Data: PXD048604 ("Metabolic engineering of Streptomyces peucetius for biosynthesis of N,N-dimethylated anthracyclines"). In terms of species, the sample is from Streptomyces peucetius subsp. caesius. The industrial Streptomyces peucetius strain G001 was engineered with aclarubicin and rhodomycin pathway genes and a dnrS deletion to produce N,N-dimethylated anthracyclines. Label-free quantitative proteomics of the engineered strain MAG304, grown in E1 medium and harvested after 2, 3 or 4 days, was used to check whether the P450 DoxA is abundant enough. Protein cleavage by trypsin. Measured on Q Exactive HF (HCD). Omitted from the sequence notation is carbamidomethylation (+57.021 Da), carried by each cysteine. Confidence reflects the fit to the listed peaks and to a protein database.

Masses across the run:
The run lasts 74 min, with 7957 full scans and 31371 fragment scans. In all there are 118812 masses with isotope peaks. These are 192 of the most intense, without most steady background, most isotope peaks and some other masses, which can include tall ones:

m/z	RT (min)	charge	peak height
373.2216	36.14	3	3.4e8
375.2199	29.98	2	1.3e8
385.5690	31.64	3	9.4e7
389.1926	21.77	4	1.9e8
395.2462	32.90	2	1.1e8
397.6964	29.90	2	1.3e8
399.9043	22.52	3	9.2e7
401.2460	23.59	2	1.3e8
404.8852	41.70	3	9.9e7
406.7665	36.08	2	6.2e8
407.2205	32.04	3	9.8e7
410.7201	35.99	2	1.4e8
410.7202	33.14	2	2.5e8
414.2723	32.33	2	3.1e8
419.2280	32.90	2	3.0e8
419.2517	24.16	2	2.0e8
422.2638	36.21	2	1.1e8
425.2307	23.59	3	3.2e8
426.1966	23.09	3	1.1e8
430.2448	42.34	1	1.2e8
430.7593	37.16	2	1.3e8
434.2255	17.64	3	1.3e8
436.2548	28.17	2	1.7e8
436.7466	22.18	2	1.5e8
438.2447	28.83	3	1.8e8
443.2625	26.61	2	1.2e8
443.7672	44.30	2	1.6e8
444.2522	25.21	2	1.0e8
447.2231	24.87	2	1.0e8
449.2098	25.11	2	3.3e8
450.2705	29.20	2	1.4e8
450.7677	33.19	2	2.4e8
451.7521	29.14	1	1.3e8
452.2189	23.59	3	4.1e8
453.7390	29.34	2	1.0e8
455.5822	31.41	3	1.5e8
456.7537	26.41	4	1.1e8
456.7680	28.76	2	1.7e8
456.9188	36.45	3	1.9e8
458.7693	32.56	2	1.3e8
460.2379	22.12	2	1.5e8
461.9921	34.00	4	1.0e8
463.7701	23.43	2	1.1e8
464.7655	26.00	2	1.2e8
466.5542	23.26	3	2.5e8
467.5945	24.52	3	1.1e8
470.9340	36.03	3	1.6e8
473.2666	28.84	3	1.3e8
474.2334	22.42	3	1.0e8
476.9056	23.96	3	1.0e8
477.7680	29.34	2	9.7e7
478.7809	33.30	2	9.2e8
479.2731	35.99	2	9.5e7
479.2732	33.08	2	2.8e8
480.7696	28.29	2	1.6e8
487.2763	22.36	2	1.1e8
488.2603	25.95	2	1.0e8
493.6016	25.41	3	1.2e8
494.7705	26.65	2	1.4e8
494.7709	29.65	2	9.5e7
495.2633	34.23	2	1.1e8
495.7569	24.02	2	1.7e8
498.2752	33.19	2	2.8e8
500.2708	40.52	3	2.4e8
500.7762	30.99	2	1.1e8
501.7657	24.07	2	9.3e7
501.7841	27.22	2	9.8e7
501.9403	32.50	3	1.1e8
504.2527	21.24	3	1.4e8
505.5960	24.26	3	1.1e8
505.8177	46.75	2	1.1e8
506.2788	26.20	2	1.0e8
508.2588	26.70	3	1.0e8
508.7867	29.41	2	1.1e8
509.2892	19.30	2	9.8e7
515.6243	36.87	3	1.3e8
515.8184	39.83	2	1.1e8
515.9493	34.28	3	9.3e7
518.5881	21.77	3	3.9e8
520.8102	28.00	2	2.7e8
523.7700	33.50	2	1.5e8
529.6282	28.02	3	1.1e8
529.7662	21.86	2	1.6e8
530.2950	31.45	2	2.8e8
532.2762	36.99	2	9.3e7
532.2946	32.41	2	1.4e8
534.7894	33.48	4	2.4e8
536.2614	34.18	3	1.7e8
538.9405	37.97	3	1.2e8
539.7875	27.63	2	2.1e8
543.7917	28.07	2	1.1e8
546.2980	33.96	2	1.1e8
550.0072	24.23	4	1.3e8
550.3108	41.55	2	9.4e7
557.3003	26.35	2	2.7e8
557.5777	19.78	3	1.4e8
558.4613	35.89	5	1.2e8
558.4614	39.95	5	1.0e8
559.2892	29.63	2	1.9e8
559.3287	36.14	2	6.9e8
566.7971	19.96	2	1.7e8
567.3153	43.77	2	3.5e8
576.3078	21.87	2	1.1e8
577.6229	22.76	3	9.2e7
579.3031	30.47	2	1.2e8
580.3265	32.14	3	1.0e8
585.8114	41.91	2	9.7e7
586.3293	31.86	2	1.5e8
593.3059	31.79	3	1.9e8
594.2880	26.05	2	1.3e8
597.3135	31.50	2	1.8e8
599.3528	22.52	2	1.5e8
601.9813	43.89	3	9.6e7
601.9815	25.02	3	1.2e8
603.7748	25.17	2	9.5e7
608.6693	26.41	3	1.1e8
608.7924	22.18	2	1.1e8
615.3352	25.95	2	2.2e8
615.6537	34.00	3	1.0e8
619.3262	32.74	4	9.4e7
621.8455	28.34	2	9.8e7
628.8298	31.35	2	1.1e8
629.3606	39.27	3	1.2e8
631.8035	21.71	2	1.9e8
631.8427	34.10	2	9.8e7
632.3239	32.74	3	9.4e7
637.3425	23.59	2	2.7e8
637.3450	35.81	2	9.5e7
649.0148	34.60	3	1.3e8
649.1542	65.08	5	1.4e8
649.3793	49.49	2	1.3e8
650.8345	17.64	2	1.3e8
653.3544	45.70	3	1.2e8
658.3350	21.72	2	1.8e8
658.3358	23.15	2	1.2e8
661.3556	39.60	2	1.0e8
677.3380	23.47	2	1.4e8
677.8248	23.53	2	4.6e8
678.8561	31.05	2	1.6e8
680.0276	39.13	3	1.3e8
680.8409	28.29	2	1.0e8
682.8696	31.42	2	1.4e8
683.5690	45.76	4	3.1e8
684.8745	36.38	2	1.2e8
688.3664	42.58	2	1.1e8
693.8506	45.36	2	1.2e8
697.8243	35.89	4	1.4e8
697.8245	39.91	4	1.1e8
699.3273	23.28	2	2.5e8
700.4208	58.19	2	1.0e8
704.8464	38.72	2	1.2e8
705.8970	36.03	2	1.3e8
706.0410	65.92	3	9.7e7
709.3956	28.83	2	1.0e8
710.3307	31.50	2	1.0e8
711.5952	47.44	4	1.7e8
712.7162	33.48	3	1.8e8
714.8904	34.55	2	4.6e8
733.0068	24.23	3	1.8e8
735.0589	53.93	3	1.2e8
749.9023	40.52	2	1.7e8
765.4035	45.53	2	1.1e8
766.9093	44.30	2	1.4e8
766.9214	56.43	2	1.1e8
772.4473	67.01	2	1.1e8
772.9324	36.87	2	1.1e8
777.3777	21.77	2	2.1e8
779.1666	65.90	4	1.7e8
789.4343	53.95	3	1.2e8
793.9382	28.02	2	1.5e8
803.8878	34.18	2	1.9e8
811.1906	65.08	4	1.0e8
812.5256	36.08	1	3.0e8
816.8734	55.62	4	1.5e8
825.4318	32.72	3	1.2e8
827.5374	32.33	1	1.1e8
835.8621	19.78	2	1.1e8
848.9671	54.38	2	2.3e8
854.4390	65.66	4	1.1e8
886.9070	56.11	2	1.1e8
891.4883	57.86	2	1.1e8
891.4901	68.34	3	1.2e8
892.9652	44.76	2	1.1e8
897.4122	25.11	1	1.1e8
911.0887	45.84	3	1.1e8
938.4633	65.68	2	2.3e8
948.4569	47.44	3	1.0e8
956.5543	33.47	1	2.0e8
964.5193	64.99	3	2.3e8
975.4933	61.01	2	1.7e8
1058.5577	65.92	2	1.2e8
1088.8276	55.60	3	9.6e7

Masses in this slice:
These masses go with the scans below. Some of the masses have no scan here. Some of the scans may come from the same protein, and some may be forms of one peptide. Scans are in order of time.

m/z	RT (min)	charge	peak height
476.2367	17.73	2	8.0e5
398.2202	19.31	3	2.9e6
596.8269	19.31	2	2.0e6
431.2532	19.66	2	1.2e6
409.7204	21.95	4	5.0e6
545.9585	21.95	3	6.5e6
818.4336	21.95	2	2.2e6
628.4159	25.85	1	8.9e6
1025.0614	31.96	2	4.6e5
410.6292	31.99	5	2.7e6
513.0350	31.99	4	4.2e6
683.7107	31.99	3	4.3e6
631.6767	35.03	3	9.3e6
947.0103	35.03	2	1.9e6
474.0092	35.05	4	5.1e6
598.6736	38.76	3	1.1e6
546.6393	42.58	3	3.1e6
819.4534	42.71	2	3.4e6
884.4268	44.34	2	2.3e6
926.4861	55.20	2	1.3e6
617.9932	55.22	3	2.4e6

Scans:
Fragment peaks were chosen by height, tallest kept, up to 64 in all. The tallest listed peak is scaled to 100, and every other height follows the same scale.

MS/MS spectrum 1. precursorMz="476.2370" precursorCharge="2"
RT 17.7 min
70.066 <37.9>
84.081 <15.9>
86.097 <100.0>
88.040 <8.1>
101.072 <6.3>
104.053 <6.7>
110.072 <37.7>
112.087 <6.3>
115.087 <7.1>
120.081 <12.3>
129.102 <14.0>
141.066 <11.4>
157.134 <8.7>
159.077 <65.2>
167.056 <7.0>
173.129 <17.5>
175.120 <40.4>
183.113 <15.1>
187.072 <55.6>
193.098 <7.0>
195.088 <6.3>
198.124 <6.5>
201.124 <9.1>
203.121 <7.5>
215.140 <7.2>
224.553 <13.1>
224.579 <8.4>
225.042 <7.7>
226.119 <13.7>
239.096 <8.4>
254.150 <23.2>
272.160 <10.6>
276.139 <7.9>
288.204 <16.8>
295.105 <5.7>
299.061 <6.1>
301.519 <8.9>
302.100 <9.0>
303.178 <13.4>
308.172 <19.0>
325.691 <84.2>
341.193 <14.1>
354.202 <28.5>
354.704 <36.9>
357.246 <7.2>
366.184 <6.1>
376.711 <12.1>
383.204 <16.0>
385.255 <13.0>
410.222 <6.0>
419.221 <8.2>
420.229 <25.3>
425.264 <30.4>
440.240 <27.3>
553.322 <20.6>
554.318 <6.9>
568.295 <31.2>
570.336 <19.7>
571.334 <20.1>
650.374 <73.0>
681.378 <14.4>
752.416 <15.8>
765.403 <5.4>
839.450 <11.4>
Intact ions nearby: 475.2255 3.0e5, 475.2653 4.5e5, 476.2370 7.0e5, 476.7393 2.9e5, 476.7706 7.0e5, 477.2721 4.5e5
Peptide candidates: {"DADPQHLR": "high"}
From: Phosphoenolpyruvate carboxylase (ppc, A0ABY6I6E5)
Peak identities:
  175.120 y1
  288.204 y2
  425.264 y3
  553.322 y4
  650.374 y5
  325.691 y5++
  765.403 y6
  383.204 y6++
  187.072 b2
  302.100 b3
  88.040 a1
  159.077 a2
  198.124 internal PQ-CO
  226.119 internal PQ
  70.066 imm P
  86.097 imm L/I
  101.072 imm Q
  110.072 imm H
  112.087 imm R-NH3
Probably mixed in: SLAAGIHGAR (2+), giving b2 201.124, b3 272.160, y3 303.178, y4 440.240, y7 681.378, y8 752.416

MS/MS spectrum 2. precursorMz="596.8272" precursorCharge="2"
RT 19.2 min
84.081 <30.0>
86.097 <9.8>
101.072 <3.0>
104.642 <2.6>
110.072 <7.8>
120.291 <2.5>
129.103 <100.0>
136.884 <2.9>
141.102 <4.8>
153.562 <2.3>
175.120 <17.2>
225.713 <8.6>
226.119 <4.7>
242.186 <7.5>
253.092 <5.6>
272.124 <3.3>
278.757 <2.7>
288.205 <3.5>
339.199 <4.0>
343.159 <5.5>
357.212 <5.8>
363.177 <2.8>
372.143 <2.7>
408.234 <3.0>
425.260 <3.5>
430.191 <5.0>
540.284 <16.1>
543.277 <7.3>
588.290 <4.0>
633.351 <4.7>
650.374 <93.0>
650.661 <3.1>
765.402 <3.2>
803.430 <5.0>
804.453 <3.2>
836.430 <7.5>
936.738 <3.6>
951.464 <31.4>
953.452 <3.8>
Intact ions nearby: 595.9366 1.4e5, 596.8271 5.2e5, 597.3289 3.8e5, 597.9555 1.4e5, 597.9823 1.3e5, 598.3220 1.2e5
Relative to scan 1, the neutral mass is about 241.18 Da heavier. Recurring here: scan 1's y1, y2, y3, y5 and y6. Moved by the same mass: that scan's b3 to 543.277 (b5 here).
Peptide candidates: {"LKDADPQHLR": "high"}
From: Phosphoenolpyruvate carboxylase (ppc, A0ABY6I6E5)
Peak identities:
  175.120 y1
  288.205 y2
  425.260 y3
  650.374 y5
  765.402 y6
  836.430 y7
  951.464 y8
  540.284 y9++
  242.186 b2
  357.212 b3
  543.277 b5
  408.234 y3-NH3
  633.351 y5-NH3
  339.199 b3-H2O
  226.119 internal PQ
  363.177 internal PQH
  430.191 internal KDAD
  84.081 imm K-NH3
  86.097 imm L/I
  101.072 imm Q
  110.072 imm H

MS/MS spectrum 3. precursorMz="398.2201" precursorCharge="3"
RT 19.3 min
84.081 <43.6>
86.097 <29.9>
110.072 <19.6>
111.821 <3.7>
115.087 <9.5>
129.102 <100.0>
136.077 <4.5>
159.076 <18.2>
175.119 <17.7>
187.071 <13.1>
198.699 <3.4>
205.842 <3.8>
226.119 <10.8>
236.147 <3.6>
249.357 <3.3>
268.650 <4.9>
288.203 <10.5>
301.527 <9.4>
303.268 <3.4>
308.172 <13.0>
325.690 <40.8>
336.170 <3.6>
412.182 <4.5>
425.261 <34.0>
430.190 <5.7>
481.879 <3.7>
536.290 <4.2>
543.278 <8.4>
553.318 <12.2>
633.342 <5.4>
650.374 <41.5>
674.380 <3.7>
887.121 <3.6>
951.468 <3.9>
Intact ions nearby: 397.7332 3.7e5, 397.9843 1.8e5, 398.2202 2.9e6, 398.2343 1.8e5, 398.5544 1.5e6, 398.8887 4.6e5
Same neutral mass as scan 2, in a different charge state and at about the same time. The peaks in common include that scan's b5, y1, y2, y3, y5 and y8.
Peptide candidates: {"LKDADPQHLR": "high"}
From: Phosphoenolpyruvate carboxylase (ppc, A0ABY6I6E5)
Peak identities:
  175.119 y1
  288.203 y2
  425.261 y3
  553.318 y4
  650.374 y5
  325.690 y5++
  951.468 y8
  543.278 b5
  536.290 y4-NH3
  268.650 y4-NH3++
  633.342 y5-NH3
  159.076 internal DA-CO
  187.071 internal DA
  226.119 internal PQ
  412.182 internal ADPQ
  430.190 internal KDAD
  84.081 imm K-NH3
  86.097 imm L/I
  110.072 imm H

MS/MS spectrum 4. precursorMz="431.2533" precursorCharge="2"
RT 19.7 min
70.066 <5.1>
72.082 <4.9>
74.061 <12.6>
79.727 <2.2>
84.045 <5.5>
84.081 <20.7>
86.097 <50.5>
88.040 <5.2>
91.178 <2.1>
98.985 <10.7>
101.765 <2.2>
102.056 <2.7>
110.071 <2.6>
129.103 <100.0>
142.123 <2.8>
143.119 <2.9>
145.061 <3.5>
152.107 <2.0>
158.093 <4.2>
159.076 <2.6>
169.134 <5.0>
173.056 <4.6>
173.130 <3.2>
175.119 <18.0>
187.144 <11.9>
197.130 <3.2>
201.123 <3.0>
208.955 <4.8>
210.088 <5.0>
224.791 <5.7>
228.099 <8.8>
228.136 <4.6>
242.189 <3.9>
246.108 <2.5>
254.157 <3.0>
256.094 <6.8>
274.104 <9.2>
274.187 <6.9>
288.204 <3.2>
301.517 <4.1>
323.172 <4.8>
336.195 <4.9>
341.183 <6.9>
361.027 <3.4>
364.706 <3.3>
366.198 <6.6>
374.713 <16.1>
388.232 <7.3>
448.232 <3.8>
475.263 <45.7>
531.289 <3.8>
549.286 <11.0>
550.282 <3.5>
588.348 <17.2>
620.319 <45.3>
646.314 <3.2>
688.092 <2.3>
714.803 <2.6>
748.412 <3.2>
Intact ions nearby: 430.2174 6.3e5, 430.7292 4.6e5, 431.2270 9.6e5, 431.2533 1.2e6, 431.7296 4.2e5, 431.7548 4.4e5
Peptide candidates: {"LKATCIR": "high"}
From: Phosphoenolpyruvate carboxylase (ppc, A0ABY6I6E5)
Peak identities:
  175.119 y1
  288.204 y2
  448.232 y3
  549.286 y4
  620.319 y5
  748.412 y6
  374.713 y6++
  242.189 b2
  158.093 y1-NH3
  366.198 y6-NH3++
  74.061 imm T
  84.081 imm K-NH3
  86.097 imm L/I
Probably mixed in: DGTISNVR (2+), giving b2 173.056, b3 274.104, y2 274.187, y3 388.232, y4 475.263, y5 588.348

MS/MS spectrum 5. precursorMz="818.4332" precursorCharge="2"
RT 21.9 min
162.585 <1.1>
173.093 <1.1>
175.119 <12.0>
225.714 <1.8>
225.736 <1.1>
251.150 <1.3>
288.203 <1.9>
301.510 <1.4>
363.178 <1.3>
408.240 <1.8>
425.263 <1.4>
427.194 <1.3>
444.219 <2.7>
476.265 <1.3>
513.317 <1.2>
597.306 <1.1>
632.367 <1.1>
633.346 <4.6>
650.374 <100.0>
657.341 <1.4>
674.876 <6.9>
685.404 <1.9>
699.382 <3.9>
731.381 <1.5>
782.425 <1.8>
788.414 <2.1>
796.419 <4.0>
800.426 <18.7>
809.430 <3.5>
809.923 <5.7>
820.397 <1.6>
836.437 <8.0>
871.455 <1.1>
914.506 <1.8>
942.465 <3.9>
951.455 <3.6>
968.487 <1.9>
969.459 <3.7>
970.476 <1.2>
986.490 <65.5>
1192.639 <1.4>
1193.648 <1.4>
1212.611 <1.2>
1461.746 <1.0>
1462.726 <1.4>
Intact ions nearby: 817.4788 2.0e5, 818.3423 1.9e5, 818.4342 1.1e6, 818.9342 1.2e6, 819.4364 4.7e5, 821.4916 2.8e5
Against scan 2, the neutral mass is about 443.21 Da heavier. Recurring here: that scan's y1, y2, y3, y5, y7 and y8. Moved by the same mass: scan 2's b2 to 685.404 (b6 here), b3 to 800.426 (b7 here), b5 to 986.490 (b9 here).
Peptide candidates: {"TADRLKDADPQHLR": "high"}
From: Phosphoenolpyruvate carboxylase (ppc, A0ABY6I6E5)
Peak identities:
  175.119 y1
  288.203 y2
  425.263 y3
  650.374 y5
  836.437 y7
  951.455 y8
  1192.639 y10
  674.876 y11++
  173.093 b2
  444.219 b4
  685.404 b6
  800.426 b7
  871.455 b8
  986.490 b9
  1461.746 b13
  731.381 b13++
  408.240 y3-NH3
  633.346 y5-NH3
  427.194 b4-NH3
  968.487 b9-H2O
  969.459 b9-NH3
  597.306 b11-H2O++
  809.430 parent-H2O++
  809.923 parent-NH3++
  251.150 internal HL
  363.178 internal PQH
  476.265 internal PQHL
  513.317 internal DRLK
  1193.648 y10 13C

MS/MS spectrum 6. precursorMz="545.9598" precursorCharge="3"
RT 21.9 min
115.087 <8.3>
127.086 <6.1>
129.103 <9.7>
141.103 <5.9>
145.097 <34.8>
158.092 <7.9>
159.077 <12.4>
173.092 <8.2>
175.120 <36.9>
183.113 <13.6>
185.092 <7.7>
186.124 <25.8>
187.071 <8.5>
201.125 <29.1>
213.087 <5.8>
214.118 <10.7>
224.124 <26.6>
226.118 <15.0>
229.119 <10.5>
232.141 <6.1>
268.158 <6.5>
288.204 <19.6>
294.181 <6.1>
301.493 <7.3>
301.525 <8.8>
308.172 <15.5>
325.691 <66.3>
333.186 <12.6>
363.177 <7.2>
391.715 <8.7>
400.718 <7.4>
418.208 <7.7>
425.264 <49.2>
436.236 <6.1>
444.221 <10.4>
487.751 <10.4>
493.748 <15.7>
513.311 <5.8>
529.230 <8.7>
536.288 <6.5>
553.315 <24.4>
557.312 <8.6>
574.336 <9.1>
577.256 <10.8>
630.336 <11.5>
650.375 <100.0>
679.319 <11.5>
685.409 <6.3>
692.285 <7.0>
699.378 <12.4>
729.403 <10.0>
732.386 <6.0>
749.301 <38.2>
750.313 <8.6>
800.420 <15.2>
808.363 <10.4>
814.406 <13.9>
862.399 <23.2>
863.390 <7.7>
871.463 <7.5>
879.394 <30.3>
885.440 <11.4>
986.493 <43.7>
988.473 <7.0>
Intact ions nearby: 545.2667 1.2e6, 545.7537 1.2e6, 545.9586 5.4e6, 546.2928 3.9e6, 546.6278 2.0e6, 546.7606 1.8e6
The same neutral mass as scan 5, in a different charge state and at about the same time. Recurring here: scan 5's b6, b7, b8, b9, y1, y2, y3 and y5.
Peptide candidates: {"TADRLKDADPQHLR": "high"}
From: Phosphoenolpyruvate carboxylase (ppc, A0ABY6I6E5)
Peak identities:
  175.120 y1
  288.204 y2
  425.264 y3
  553.315 y4
  650.375 y5
  325.691 y5++
  732.386 y12++
  173.092 b2
  444.221 b4
  557.312 b5
  685.409 b6
  800.420 b7
  400.718 b7++
  871.463 b8
  436.236 b8++
  986.493 b9
  493.748 b9++
  158.092 y1-NH3
  391.715 b7-H2O++
  145.097 a2
  159.077 internal AD-CO
  185.092 internal DP-CO
  187.071 internal AD
  213.087 internal DP
  226.118 internal PQ
  363.177 internal PQH

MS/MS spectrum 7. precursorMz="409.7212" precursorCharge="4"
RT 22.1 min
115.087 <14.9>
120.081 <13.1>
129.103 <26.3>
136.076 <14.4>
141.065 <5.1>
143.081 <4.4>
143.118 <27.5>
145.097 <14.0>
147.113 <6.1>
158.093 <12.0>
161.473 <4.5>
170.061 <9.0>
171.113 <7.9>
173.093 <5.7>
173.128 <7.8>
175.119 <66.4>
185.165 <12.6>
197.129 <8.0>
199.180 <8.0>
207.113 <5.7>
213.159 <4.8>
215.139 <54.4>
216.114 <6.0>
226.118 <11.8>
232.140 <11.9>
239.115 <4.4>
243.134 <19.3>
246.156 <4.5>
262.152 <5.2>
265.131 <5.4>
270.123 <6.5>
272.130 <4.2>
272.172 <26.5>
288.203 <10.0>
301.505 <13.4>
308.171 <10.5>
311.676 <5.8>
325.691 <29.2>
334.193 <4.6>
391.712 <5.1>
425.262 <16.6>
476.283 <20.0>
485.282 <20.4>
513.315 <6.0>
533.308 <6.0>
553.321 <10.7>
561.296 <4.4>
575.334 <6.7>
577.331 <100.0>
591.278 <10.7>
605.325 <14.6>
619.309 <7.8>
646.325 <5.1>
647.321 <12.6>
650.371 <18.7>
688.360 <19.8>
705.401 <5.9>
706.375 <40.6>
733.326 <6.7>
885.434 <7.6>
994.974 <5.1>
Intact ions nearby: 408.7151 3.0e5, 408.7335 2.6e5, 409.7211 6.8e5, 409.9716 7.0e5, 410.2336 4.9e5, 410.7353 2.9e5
Same neutral mass as scan 6, at another charge and at about the same time. Recurring here: scan 6's b2, y1, y2, y3, y4, y5 and y5++.
Peptide candidates: {"TADRLKDADPQHLR": "fairly high"}
From: Phosphoenolpyruvate carboxylase (ppc, A0ABY6I6E5)
Peak identities:
  175.119 y1
  288.203 y2
  425.262 y3
  553.321 y4
  650.371 y5
  325.691 y5++
  173.093 b2
  158.093 y1-NH3
  391.712 b7-H2O++
  145.097 a2
  513.315 internal DRLK

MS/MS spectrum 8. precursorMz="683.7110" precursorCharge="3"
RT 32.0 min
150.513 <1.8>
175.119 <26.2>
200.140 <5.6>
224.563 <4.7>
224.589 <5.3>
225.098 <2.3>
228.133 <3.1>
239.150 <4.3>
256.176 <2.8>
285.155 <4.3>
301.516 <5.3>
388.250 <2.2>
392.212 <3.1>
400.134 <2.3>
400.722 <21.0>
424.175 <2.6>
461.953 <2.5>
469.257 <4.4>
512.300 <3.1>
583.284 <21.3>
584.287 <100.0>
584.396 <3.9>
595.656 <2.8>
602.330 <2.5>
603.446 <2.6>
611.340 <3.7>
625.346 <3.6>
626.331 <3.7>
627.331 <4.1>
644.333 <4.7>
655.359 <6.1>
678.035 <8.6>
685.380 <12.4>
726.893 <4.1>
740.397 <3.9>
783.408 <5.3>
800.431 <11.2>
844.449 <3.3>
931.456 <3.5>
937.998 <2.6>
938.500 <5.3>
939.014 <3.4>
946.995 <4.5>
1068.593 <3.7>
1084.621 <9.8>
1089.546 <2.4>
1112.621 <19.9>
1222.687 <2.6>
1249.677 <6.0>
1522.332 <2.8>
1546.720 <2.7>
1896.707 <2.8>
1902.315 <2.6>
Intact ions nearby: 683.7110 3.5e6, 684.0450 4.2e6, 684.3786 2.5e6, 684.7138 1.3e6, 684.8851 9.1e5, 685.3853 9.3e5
Peptide candidates: {"NLNVRPVFTAHPTEAARR": "fairly high"}
From: Phosphoenolpyruvate carboxylase (ppc, A0ABY6I6E5)
Peak identities:
  175.119 y1
  602.330 y5
  800.431 y7
  400.722 y7++
  469.257 y8++
  726.893 y13++
  228.133 b2
  1112.621 b10
  1249.677 b11
  625.346 b11++
  937.998 b17++
  685.380 y6-H2O
  783.408 y7-NH3
  392.212 y7-NH3++
  512.300 b9-H2O++
  200.140 a2
  1084.621 a10
  678.035 parent-NH3+++
  938.500 b17++ 13C

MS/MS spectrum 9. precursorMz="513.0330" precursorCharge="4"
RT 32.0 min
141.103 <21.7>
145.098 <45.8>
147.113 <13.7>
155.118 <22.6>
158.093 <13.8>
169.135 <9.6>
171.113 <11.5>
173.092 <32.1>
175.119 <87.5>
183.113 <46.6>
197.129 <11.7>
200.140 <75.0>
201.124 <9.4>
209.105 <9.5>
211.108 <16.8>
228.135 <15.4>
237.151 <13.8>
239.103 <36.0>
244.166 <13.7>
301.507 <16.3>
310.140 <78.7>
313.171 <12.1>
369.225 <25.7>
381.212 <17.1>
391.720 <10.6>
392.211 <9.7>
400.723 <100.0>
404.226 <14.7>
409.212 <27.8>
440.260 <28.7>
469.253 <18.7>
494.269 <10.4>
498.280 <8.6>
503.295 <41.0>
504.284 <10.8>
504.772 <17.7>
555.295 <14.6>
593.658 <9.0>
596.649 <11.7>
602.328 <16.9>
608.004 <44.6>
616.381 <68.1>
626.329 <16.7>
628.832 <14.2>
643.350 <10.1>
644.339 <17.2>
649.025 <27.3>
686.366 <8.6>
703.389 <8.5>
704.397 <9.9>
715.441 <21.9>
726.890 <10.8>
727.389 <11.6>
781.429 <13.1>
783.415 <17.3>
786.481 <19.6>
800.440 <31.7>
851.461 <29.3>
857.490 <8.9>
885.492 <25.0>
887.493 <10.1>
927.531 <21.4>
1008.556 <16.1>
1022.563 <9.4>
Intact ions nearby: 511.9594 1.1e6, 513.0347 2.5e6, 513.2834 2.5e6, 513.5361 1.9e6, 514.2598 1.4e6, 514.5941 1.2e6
The same neutral mass as scan 8, in a different charge state and at about the same time. Recurring here: scan 8's b2, y1, y7, y7++, y8++ and y13++.
Peptide candidates: {"NLNVRPVFTAHPTEAARR": "high"}
From: Phosphoenolpyruvate carboxylase (ppc, A0ABY6I6E5)
Peak identities:
  175.119 y1
  237.151 y4++
  703.389 y6
  800.440 y7
  400.723 y7++
  469.253 y8++
  313.171 y8+++
  504.772 y9++
  555.295 y10++
  628.832 y11++
  726.890 y13++
  608.004 y16+++
  228.135 b2
  158.093 y1-NH3
  686.366 y6-NH3
  783.415 y7-NH3
  391.720 y7-H2O++
  392.211 y7-NH3++
  211.108 b2-NH3
  200.140 a2
  626.329 internal PTEAAR
  727.389 y13++ 13C

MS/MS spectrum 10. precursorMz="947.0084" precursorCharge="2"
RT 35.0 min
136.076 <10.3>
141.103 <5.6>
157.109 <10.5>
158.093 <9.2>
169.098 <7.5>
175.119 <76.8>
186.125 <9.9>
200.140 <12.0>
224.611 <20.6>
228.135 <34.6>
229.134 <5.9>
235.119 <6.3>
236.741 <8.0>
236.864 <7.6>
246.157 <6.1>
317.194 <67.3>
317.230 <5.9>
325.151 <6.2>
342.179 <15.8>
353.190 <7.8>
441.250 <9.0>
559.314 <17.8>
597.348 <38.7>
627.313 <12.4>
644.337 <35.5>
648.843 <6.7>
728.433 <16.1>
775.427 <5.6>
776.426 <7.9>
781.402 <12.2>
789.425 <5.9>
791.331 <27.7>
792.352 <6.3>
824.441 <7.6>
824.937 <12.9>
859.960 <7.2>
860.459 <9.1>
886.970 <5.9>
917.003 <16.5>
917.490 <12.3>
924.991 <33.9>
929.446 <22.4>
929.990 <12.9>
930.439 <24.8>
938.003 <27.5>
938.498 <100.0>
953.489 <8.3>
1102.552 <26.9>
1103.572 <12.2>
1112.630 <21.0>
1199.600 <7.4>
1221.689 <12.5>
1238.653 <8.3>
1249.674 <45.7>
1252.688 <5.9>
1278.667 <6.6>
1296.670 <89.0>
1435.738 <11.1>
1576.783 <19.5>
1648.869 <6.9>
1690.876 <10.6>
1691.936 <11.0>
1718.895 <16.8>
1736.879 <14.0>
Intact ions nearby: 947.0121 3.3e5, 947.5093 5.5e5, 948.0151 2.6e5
Relative to scan 9, this peptide measures about 156.10 Da lighter. Shared peaks include that scan's b2 and y1. Shifted by that mass, divided by the ion's charge: scan 9's y7 to 644.337 (y6 here), y13++ to 648.843 (y12++ here).
Peptide candidates: {"NLNVRPVFTAHPTEAAR": "high"}
From: Phosphoenolpyruvate carboxylase (ppc, A0ABY6I6E5)
Peak identities:
  175.119 y1
  246.157 y2
  317.194 y3
  644.337 y6
  781.402 y7
  953.489 y9
  1199.600 y11
  1296.670 y12
  648.843 y12++
  776.426 y14++
  228.135 b2
  342.179 b3
  441.250 b4
  597.348 b5
  1112.630 b10
  1249.674 b11
  824.441 b15++
  1718.895 b16
  859.960 b16++
  157.109 y1-H2O
  158.093 y1-NH3
  627.313 y6-NH3
  1278.667 y12-H2O
  1435.738 y13-NH3
  1648.869 y15-NH3
  824.937 y15-NH3++
  325.151 b3-NH3
  200.140 a2
  1221.689 a11
  938.003 parent-H2O++
  938.498 parent-NH3++
  235.119 internal HP
  860.459 b16++ 13C

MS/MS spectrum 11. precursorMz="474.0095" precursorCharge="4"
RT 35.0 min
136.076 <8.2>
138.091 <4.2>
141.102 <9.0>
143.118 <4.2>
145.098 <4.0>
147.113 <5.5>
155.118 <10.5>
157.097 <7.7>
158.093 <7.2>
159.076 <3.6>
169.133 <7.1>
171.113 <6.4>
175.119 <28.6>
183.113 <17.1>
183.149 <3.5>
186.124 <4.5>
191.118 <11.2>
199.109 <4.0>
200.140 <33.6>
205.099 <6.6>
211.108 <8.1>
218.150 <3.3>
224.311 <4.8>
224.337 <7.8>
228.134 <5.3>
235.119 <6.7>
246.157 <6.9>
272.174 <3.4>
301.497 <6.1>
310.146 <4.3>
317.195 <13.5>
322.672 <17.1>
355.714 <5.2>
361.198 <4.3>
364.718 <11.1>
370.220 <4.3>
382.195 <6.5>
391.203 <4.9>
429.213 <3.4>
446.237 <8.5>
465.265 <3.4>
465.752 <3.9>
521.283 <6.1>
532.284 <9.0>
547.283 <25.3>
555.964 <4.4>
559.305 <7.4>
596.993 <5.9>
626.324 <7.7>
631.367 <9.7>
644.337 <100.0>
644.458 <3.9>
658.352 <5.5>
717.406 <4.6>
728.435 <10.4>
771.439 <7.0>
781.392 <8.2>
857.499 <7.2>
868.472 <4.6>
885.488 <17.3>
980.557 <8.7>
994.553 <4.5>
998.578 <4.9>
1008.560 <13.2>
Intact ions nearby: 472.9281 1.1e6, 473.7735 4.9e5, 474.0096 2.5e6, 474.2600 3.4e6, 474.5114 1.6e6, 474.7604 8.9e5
The same neutral mass as scan 10, in a different charge state and at about the same time. Shared peaks include that scan's b2, y1, y2, y3, y6 and y7.
Peptide candidates: {"NLNVRPVFTAHPTEAAR": "high"}
From: Phosphoenolpyruvate carboxylase (ppc, A0ABY6I6E5)
Peak identities:
  175.119 y1
  246.157 y2
  317.195 y3
  446.237 y4
  547.283 y5
  644.337 y6
  322.672 y6++
  781.392 y7
  391.203 y7++
  555.964 y15+++
  228.134 b2
  158.093 y1-NH3
  429.213 y4-NH3
  626.324 y6-H2O
  382.195 y7-H2O++
  211.108 b2-NH3
  200.140 a2
  171.113 internal PT-CO
  199.109 internal PT
  235.119 internal HP
  370.220 internal NVR

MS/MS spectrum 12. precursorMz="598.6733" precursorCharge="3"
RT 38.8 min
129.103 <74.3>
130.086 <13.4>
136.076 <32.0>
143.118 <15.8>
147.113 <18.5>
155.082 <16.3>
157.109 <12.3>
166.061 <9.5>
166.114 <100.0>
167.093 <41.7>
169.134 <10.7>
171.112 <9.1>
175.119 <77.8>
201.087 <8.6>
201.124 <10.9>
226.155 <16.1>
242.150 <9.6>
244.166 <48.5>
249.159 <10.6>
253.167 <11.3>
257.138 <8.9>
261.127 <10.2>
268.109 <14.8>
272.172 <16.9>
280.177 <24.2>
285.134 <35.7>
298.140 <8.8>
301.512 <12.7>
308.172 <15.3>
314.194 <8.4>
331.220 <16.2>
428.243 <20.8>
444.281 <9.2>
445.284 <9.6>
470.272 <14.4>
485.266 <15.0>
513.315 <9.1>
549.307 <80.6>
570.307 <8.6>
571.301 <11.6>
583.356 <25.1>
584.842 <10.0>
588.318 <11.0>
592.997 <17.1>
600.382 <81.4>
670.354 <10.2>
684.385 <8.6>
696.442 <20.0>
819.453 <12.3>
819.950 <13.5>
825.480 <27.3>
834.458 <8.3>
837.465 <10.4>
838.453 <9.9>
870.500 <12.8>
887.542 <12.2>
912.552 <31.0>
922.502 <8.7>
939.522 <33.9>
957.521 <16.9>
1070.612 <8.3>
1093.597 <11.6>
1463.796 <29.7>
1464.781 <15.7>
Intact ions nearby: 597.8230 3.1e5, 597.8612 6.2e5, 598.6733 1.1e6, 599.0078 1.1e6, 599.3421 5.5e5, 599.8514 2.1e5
Peptide candidates: {"RIAELLENPGIAADRR": "high"}
From: Phosphoenolpyruvate carboxylase (ppc, A0ABY6I6E5)
Peak identities:
  175.119 y1
  331.220 y2
  166.114 y2++
  588.318 y5
  428.243 y8++
  485.266 y9++
  819.453 y15++
  470.272 b4
  583.356 b5
  696.442 b6
  825.480 b7
  939.522 b8
  1093.597 b10
  1463.796 b14
  157.109 y1-H2O
  314.194 y2-NH3
  570.307 y5-H2O
  571.301 y5-NH3
  684.385 y6-NH3
  837.465 y8-H2O
  838.453 y8-NH3
  253.167 b2-NH3
  922.502 b8-NH3
  592.997 parent-NH3+++
  242.150 internal GIA
  819.950 y15++ 13C

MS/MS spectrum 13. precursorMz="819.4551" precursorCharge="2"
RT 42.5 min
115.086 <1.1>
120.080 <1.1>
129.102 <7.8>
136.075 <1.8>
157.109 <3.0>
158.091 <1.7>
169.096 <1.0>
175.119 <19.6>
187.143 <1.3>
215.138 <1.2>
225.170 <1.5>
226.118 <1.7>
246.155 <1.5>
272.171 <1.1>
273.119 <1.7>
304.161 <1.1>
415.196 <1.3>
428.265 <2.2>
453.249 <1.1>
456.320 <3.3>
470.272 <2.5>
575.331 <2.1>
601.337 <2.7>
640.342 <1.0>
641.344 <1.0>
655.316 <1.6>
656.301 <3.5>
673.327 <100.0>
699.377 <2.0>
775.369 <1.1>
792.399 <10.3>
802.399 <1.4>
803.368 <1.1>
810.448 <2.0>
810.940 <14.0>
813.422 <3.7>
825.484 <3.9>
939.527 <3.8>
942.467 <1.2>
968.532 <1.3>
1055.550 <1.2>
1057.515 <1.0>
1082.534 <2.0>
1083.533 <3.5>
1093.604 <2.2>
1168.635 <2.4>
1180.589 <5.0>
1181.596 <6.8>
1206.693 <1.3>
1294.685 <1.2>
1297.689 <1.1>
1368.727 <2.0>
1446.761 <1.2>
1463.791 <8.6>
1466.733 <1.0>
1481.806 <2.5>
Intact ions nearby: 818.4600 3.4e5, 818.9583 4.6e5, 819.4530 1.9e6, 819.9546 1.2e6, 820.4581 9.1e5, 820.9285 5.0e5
Compared with scan 12, the neutral mass is about 156.10 Da lighter. Recurring here: scan 12's b4, b7, b8, b10, b14 and y1.
Peptide candidates: {"RIAELLENPGIAADR": "high"}
From: Phosphoenolpyruvate carboxylase (ppc, A0ABY6I6E5)
Peak identities:
  175.119 y1
  699.377 y7
  813.422 y8
  942.467 y9
  1055.550 y10
  1168.635 y11
  1297.689 y12
  1368.727 y13
  1481.806 y14
  470.272 b4
  825.484 b7
  939.527 b8
  1093.604 b10
  1206.693 b11
  1463.791 b14
  157.109 y1-H2O
  158.091 y1-NH3
  273.119 y2-NH3
  415.196 y4-NH3
  640.342 y12-H2O++
  453.249 b4-NH3
  1446.761 b14-NH3
  810.448 parent-H2O++
  810.940 parent-NH3++

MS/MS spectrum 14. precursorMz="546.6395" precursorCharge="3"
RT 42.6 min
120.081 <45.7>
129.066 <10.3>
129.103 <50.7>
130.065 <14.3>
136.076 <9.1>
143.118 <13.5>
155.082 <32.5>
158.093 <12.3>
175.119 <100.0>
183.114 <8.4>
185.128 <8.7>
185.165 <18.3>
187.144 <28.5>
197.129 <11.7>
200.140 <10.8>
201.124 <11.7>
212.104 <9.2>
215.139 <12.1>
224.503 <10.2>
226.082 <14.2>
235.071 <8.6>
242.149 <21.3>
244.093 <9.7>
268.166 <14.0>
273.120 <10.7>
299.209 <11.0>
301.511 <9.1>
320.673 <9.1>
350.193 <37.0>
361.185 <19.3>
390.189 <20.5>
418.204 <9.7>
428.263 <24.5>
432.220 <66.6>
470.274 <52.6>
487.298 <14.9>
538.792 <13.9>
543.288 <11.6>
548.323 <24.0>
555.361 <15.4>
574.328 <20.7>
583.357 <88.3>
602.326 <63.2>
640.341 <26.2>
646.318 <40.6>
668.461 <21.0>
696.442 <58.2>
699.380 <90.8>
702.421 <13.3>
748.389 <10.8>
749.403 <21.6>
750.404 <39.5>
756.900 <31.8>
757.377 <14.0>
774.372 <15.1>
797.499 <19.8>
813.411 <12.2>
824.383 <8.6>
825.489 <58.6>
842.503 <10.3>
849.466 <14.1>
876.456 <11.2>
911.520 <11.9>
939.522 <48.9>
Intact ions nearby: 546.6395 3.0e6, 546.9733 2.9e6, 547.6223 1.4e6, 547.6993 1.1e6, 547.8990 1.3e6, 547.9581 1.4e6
Same neutral mass as scan 13, at another charge and at about the same time. Shared peaks include scan 13's b4, b7, b8, y1 and y7.
Peptide candidates: {"RIAELLENPGIAADR": "high"}
From: Phosphoenolpyruvate carboxylase (ppc, A0ABY6I6E5)
Peak identities:
  175.119 y1
  361.185 y3
  432.220 y4
  602.326 y6
  699.380 y7
  350.193 y7++
  470.274 b4
  583.357 b5
  696.442 b6
  825.489 b7
  939.522 b8
  158.093 y1-NH3
  273.120 y2-NH3
  640.341 y12-H2O++
  538.792 b10-NH3++
  555.361 a5
  155.082 internal PG
  185.128 internal IA
  212.104 internal NP
  226.082 internal EN-H2O
  242.149 internal GIA
  244.093 internal EN
  268.166 internal PGI

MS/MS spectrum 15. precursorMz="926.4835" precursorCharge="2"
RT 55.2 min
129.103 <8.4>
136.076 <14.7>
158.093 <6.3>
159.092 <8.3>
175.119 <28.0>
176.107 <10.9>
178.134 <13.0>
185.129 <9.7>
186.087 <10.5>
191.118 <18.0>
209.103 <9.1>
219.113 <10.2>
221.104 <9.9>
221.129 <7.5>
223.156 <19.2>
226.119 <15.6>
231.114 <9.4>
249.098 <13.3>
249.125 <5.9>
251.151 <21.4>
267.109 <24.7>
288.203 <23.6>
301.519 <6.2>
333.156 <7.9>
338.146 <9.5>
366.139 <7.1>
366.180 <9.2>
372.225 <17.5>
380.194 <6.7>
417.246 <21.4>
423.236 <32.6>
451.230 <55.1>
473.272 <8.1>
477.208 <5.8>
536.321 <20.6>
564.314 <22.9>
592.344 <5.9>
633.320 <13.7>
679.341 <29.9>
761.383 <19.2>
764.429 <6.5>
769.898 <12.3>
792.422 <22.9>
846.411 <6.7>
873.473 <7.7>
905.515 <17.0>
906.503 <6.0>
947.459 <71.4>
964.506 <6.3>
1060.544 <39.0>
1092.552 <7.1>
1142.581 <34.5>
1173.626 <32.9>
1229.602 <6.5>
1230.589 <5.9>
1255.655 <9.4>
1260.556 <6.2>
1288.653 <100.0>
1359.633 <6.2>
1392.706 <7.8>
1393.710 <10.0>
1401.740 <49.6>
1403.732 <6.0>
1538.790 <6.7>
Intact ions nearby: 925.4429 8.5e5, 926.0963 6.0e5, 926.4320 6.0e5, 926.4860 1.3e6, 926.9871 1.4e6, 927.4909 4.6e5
Peptide candidates: {"LAEHIDLIWQTDELR": "high"}
From: Phosphoenolpyruvate carboxylase (ppc, A0ABY6I6E5)
Peak identities:
  175.119 y1
  288.203 y2
  417.246 y3
  633.320 y5
  761.383 y6
  947.459 y7
  1060.544 y8
  1173.626 y9
  1288.653 y10
  1401.740 y11
  1538.790 y12
  769.898 y12++
  185.129 b2
  451.230 b4
  564.314 b5
  679.341 b6
  792.422 b7
  905.515 b8
  158.093 y1-NH3
  423.236 a4
  536.321 a5
  764.429 a7
  223.156 internal HI-CO
  249.098 internal EH-H2O
  251.151 internal HI
  267.109 internal EH
  338.146 internal AEH
  366.180 internal HID
  380.194 internal EHI
  159.092 imm W

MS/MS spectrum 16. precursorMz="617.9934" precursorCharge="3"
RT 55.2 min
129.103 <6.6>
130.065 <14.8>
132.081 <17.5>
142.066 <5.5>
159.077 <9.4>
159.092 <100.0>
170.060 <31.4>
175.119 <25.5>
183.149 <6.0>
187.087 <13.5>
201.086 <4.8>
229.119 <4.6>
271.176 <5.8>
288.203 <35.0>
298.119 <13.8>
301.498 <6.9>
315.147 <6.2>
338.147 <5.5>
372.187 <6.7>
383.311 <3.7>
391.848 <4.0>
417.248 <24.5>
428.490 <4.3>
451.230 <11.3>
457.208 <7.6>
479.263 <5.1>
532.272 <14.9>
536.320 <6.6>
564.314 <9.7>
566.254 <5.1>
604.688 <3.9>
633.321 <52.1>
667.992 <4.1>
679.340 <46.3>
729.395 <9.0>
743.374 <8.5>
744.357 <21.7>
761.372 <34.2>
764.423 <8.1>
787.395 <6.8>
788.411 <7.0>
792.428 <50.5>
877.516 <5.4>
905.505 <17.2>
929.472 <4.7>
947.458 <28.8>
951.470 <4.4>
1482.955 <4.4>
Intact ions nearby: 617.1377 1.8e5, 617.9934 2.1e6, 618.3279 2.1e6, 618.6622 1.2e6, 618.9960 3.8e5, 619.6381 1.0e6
Same neutral mass as scan 15, at another charge and at about the same time. Recurring here: scan 15's b7, b8, y1, y2, y3, y5, y6 and y7.
Peptide candidates: {"LAEHIDLIWQTDELR": "high"}
From: Phosphoenolpyruvate carboxylase (ppc, A0ABY6I6E5)
Peak identities:
  175.119 y1
  288.203 y2
  417.248 y3
  532.272 y4
  633.321 y5
  761.372 y6
  947.458 y7
  451.230 b4
  564.314 b5
  679.340 b6
  792.428 b7
  905.505 b8
  271.176 y2-NH3
  743.374 y6-H2O
  744.357 y6-NH3
  372.187 y6-H2O++
  536.320 a5
  877.516 a8
  201.086 internal AE
  229.119 internal ID
  315.147 internal WQ
  338.147 internal AEH
  479.263 internal HIDL
  159.092 imm W

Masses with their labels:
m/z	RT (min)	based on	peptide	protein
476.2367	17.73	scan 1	DADPQHLR	ppc
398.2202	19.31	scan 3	LKDADPQHLR	ppc
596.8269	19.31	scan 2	LKDADPQHLR	ppc
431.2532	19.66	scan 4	LKATCIR	ppc
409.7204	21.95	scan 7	TADRLKDADPQHLR	ppc
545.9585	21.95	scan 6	TADRLKDADPQHLR	ppc
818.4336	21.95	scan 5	TADRLKDADPQHLR	ppc
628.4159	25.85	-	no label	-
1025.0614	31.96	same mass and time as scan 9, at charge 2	NLNVRPVFTAHPTEAARR	ppc
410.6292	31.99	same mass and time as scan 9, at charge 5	NLNVRPVFTAHPTEAARR	ppc
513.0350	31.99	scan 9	NLNVRPVFTAHPTEAARR	ppc
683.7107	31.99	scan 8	NLNVRPVFTAHPTEAARR	ppc
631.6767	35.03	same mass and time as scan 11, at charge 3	NLNVRPVFTAHPTEAAR	ppc
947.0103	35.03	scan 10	NLNVRPVFTAHPTEAAR	ppc
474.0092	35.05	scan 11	NLNVRPVFTAHPTEAAR	ppc
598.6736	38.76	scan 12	RIAELLENPGIAADRR	ppc
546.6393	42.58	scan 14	RIAELLENPGIAADR	ppc
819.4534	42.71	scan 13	RIAELLENPGIAADR	ppc
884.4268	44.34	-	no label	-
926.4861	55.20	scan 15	LAEHIDLIWQTDELR	ppc
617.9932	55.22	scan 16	LAEHIDLIWQTDELR	ppc

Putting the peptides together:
- Scans 1, 2, 3, 4, 5, 6, 7, 8, 9, 10, 11, 12, 13, 14, 15 and 16: 9 peptides of Phosphoenolpyruvate carboxylase (ppc, A0ABY6I6E5). These scans cover residues 107-120, 125-142, 150-165, 171-185 and 324-330 of its 909 residues.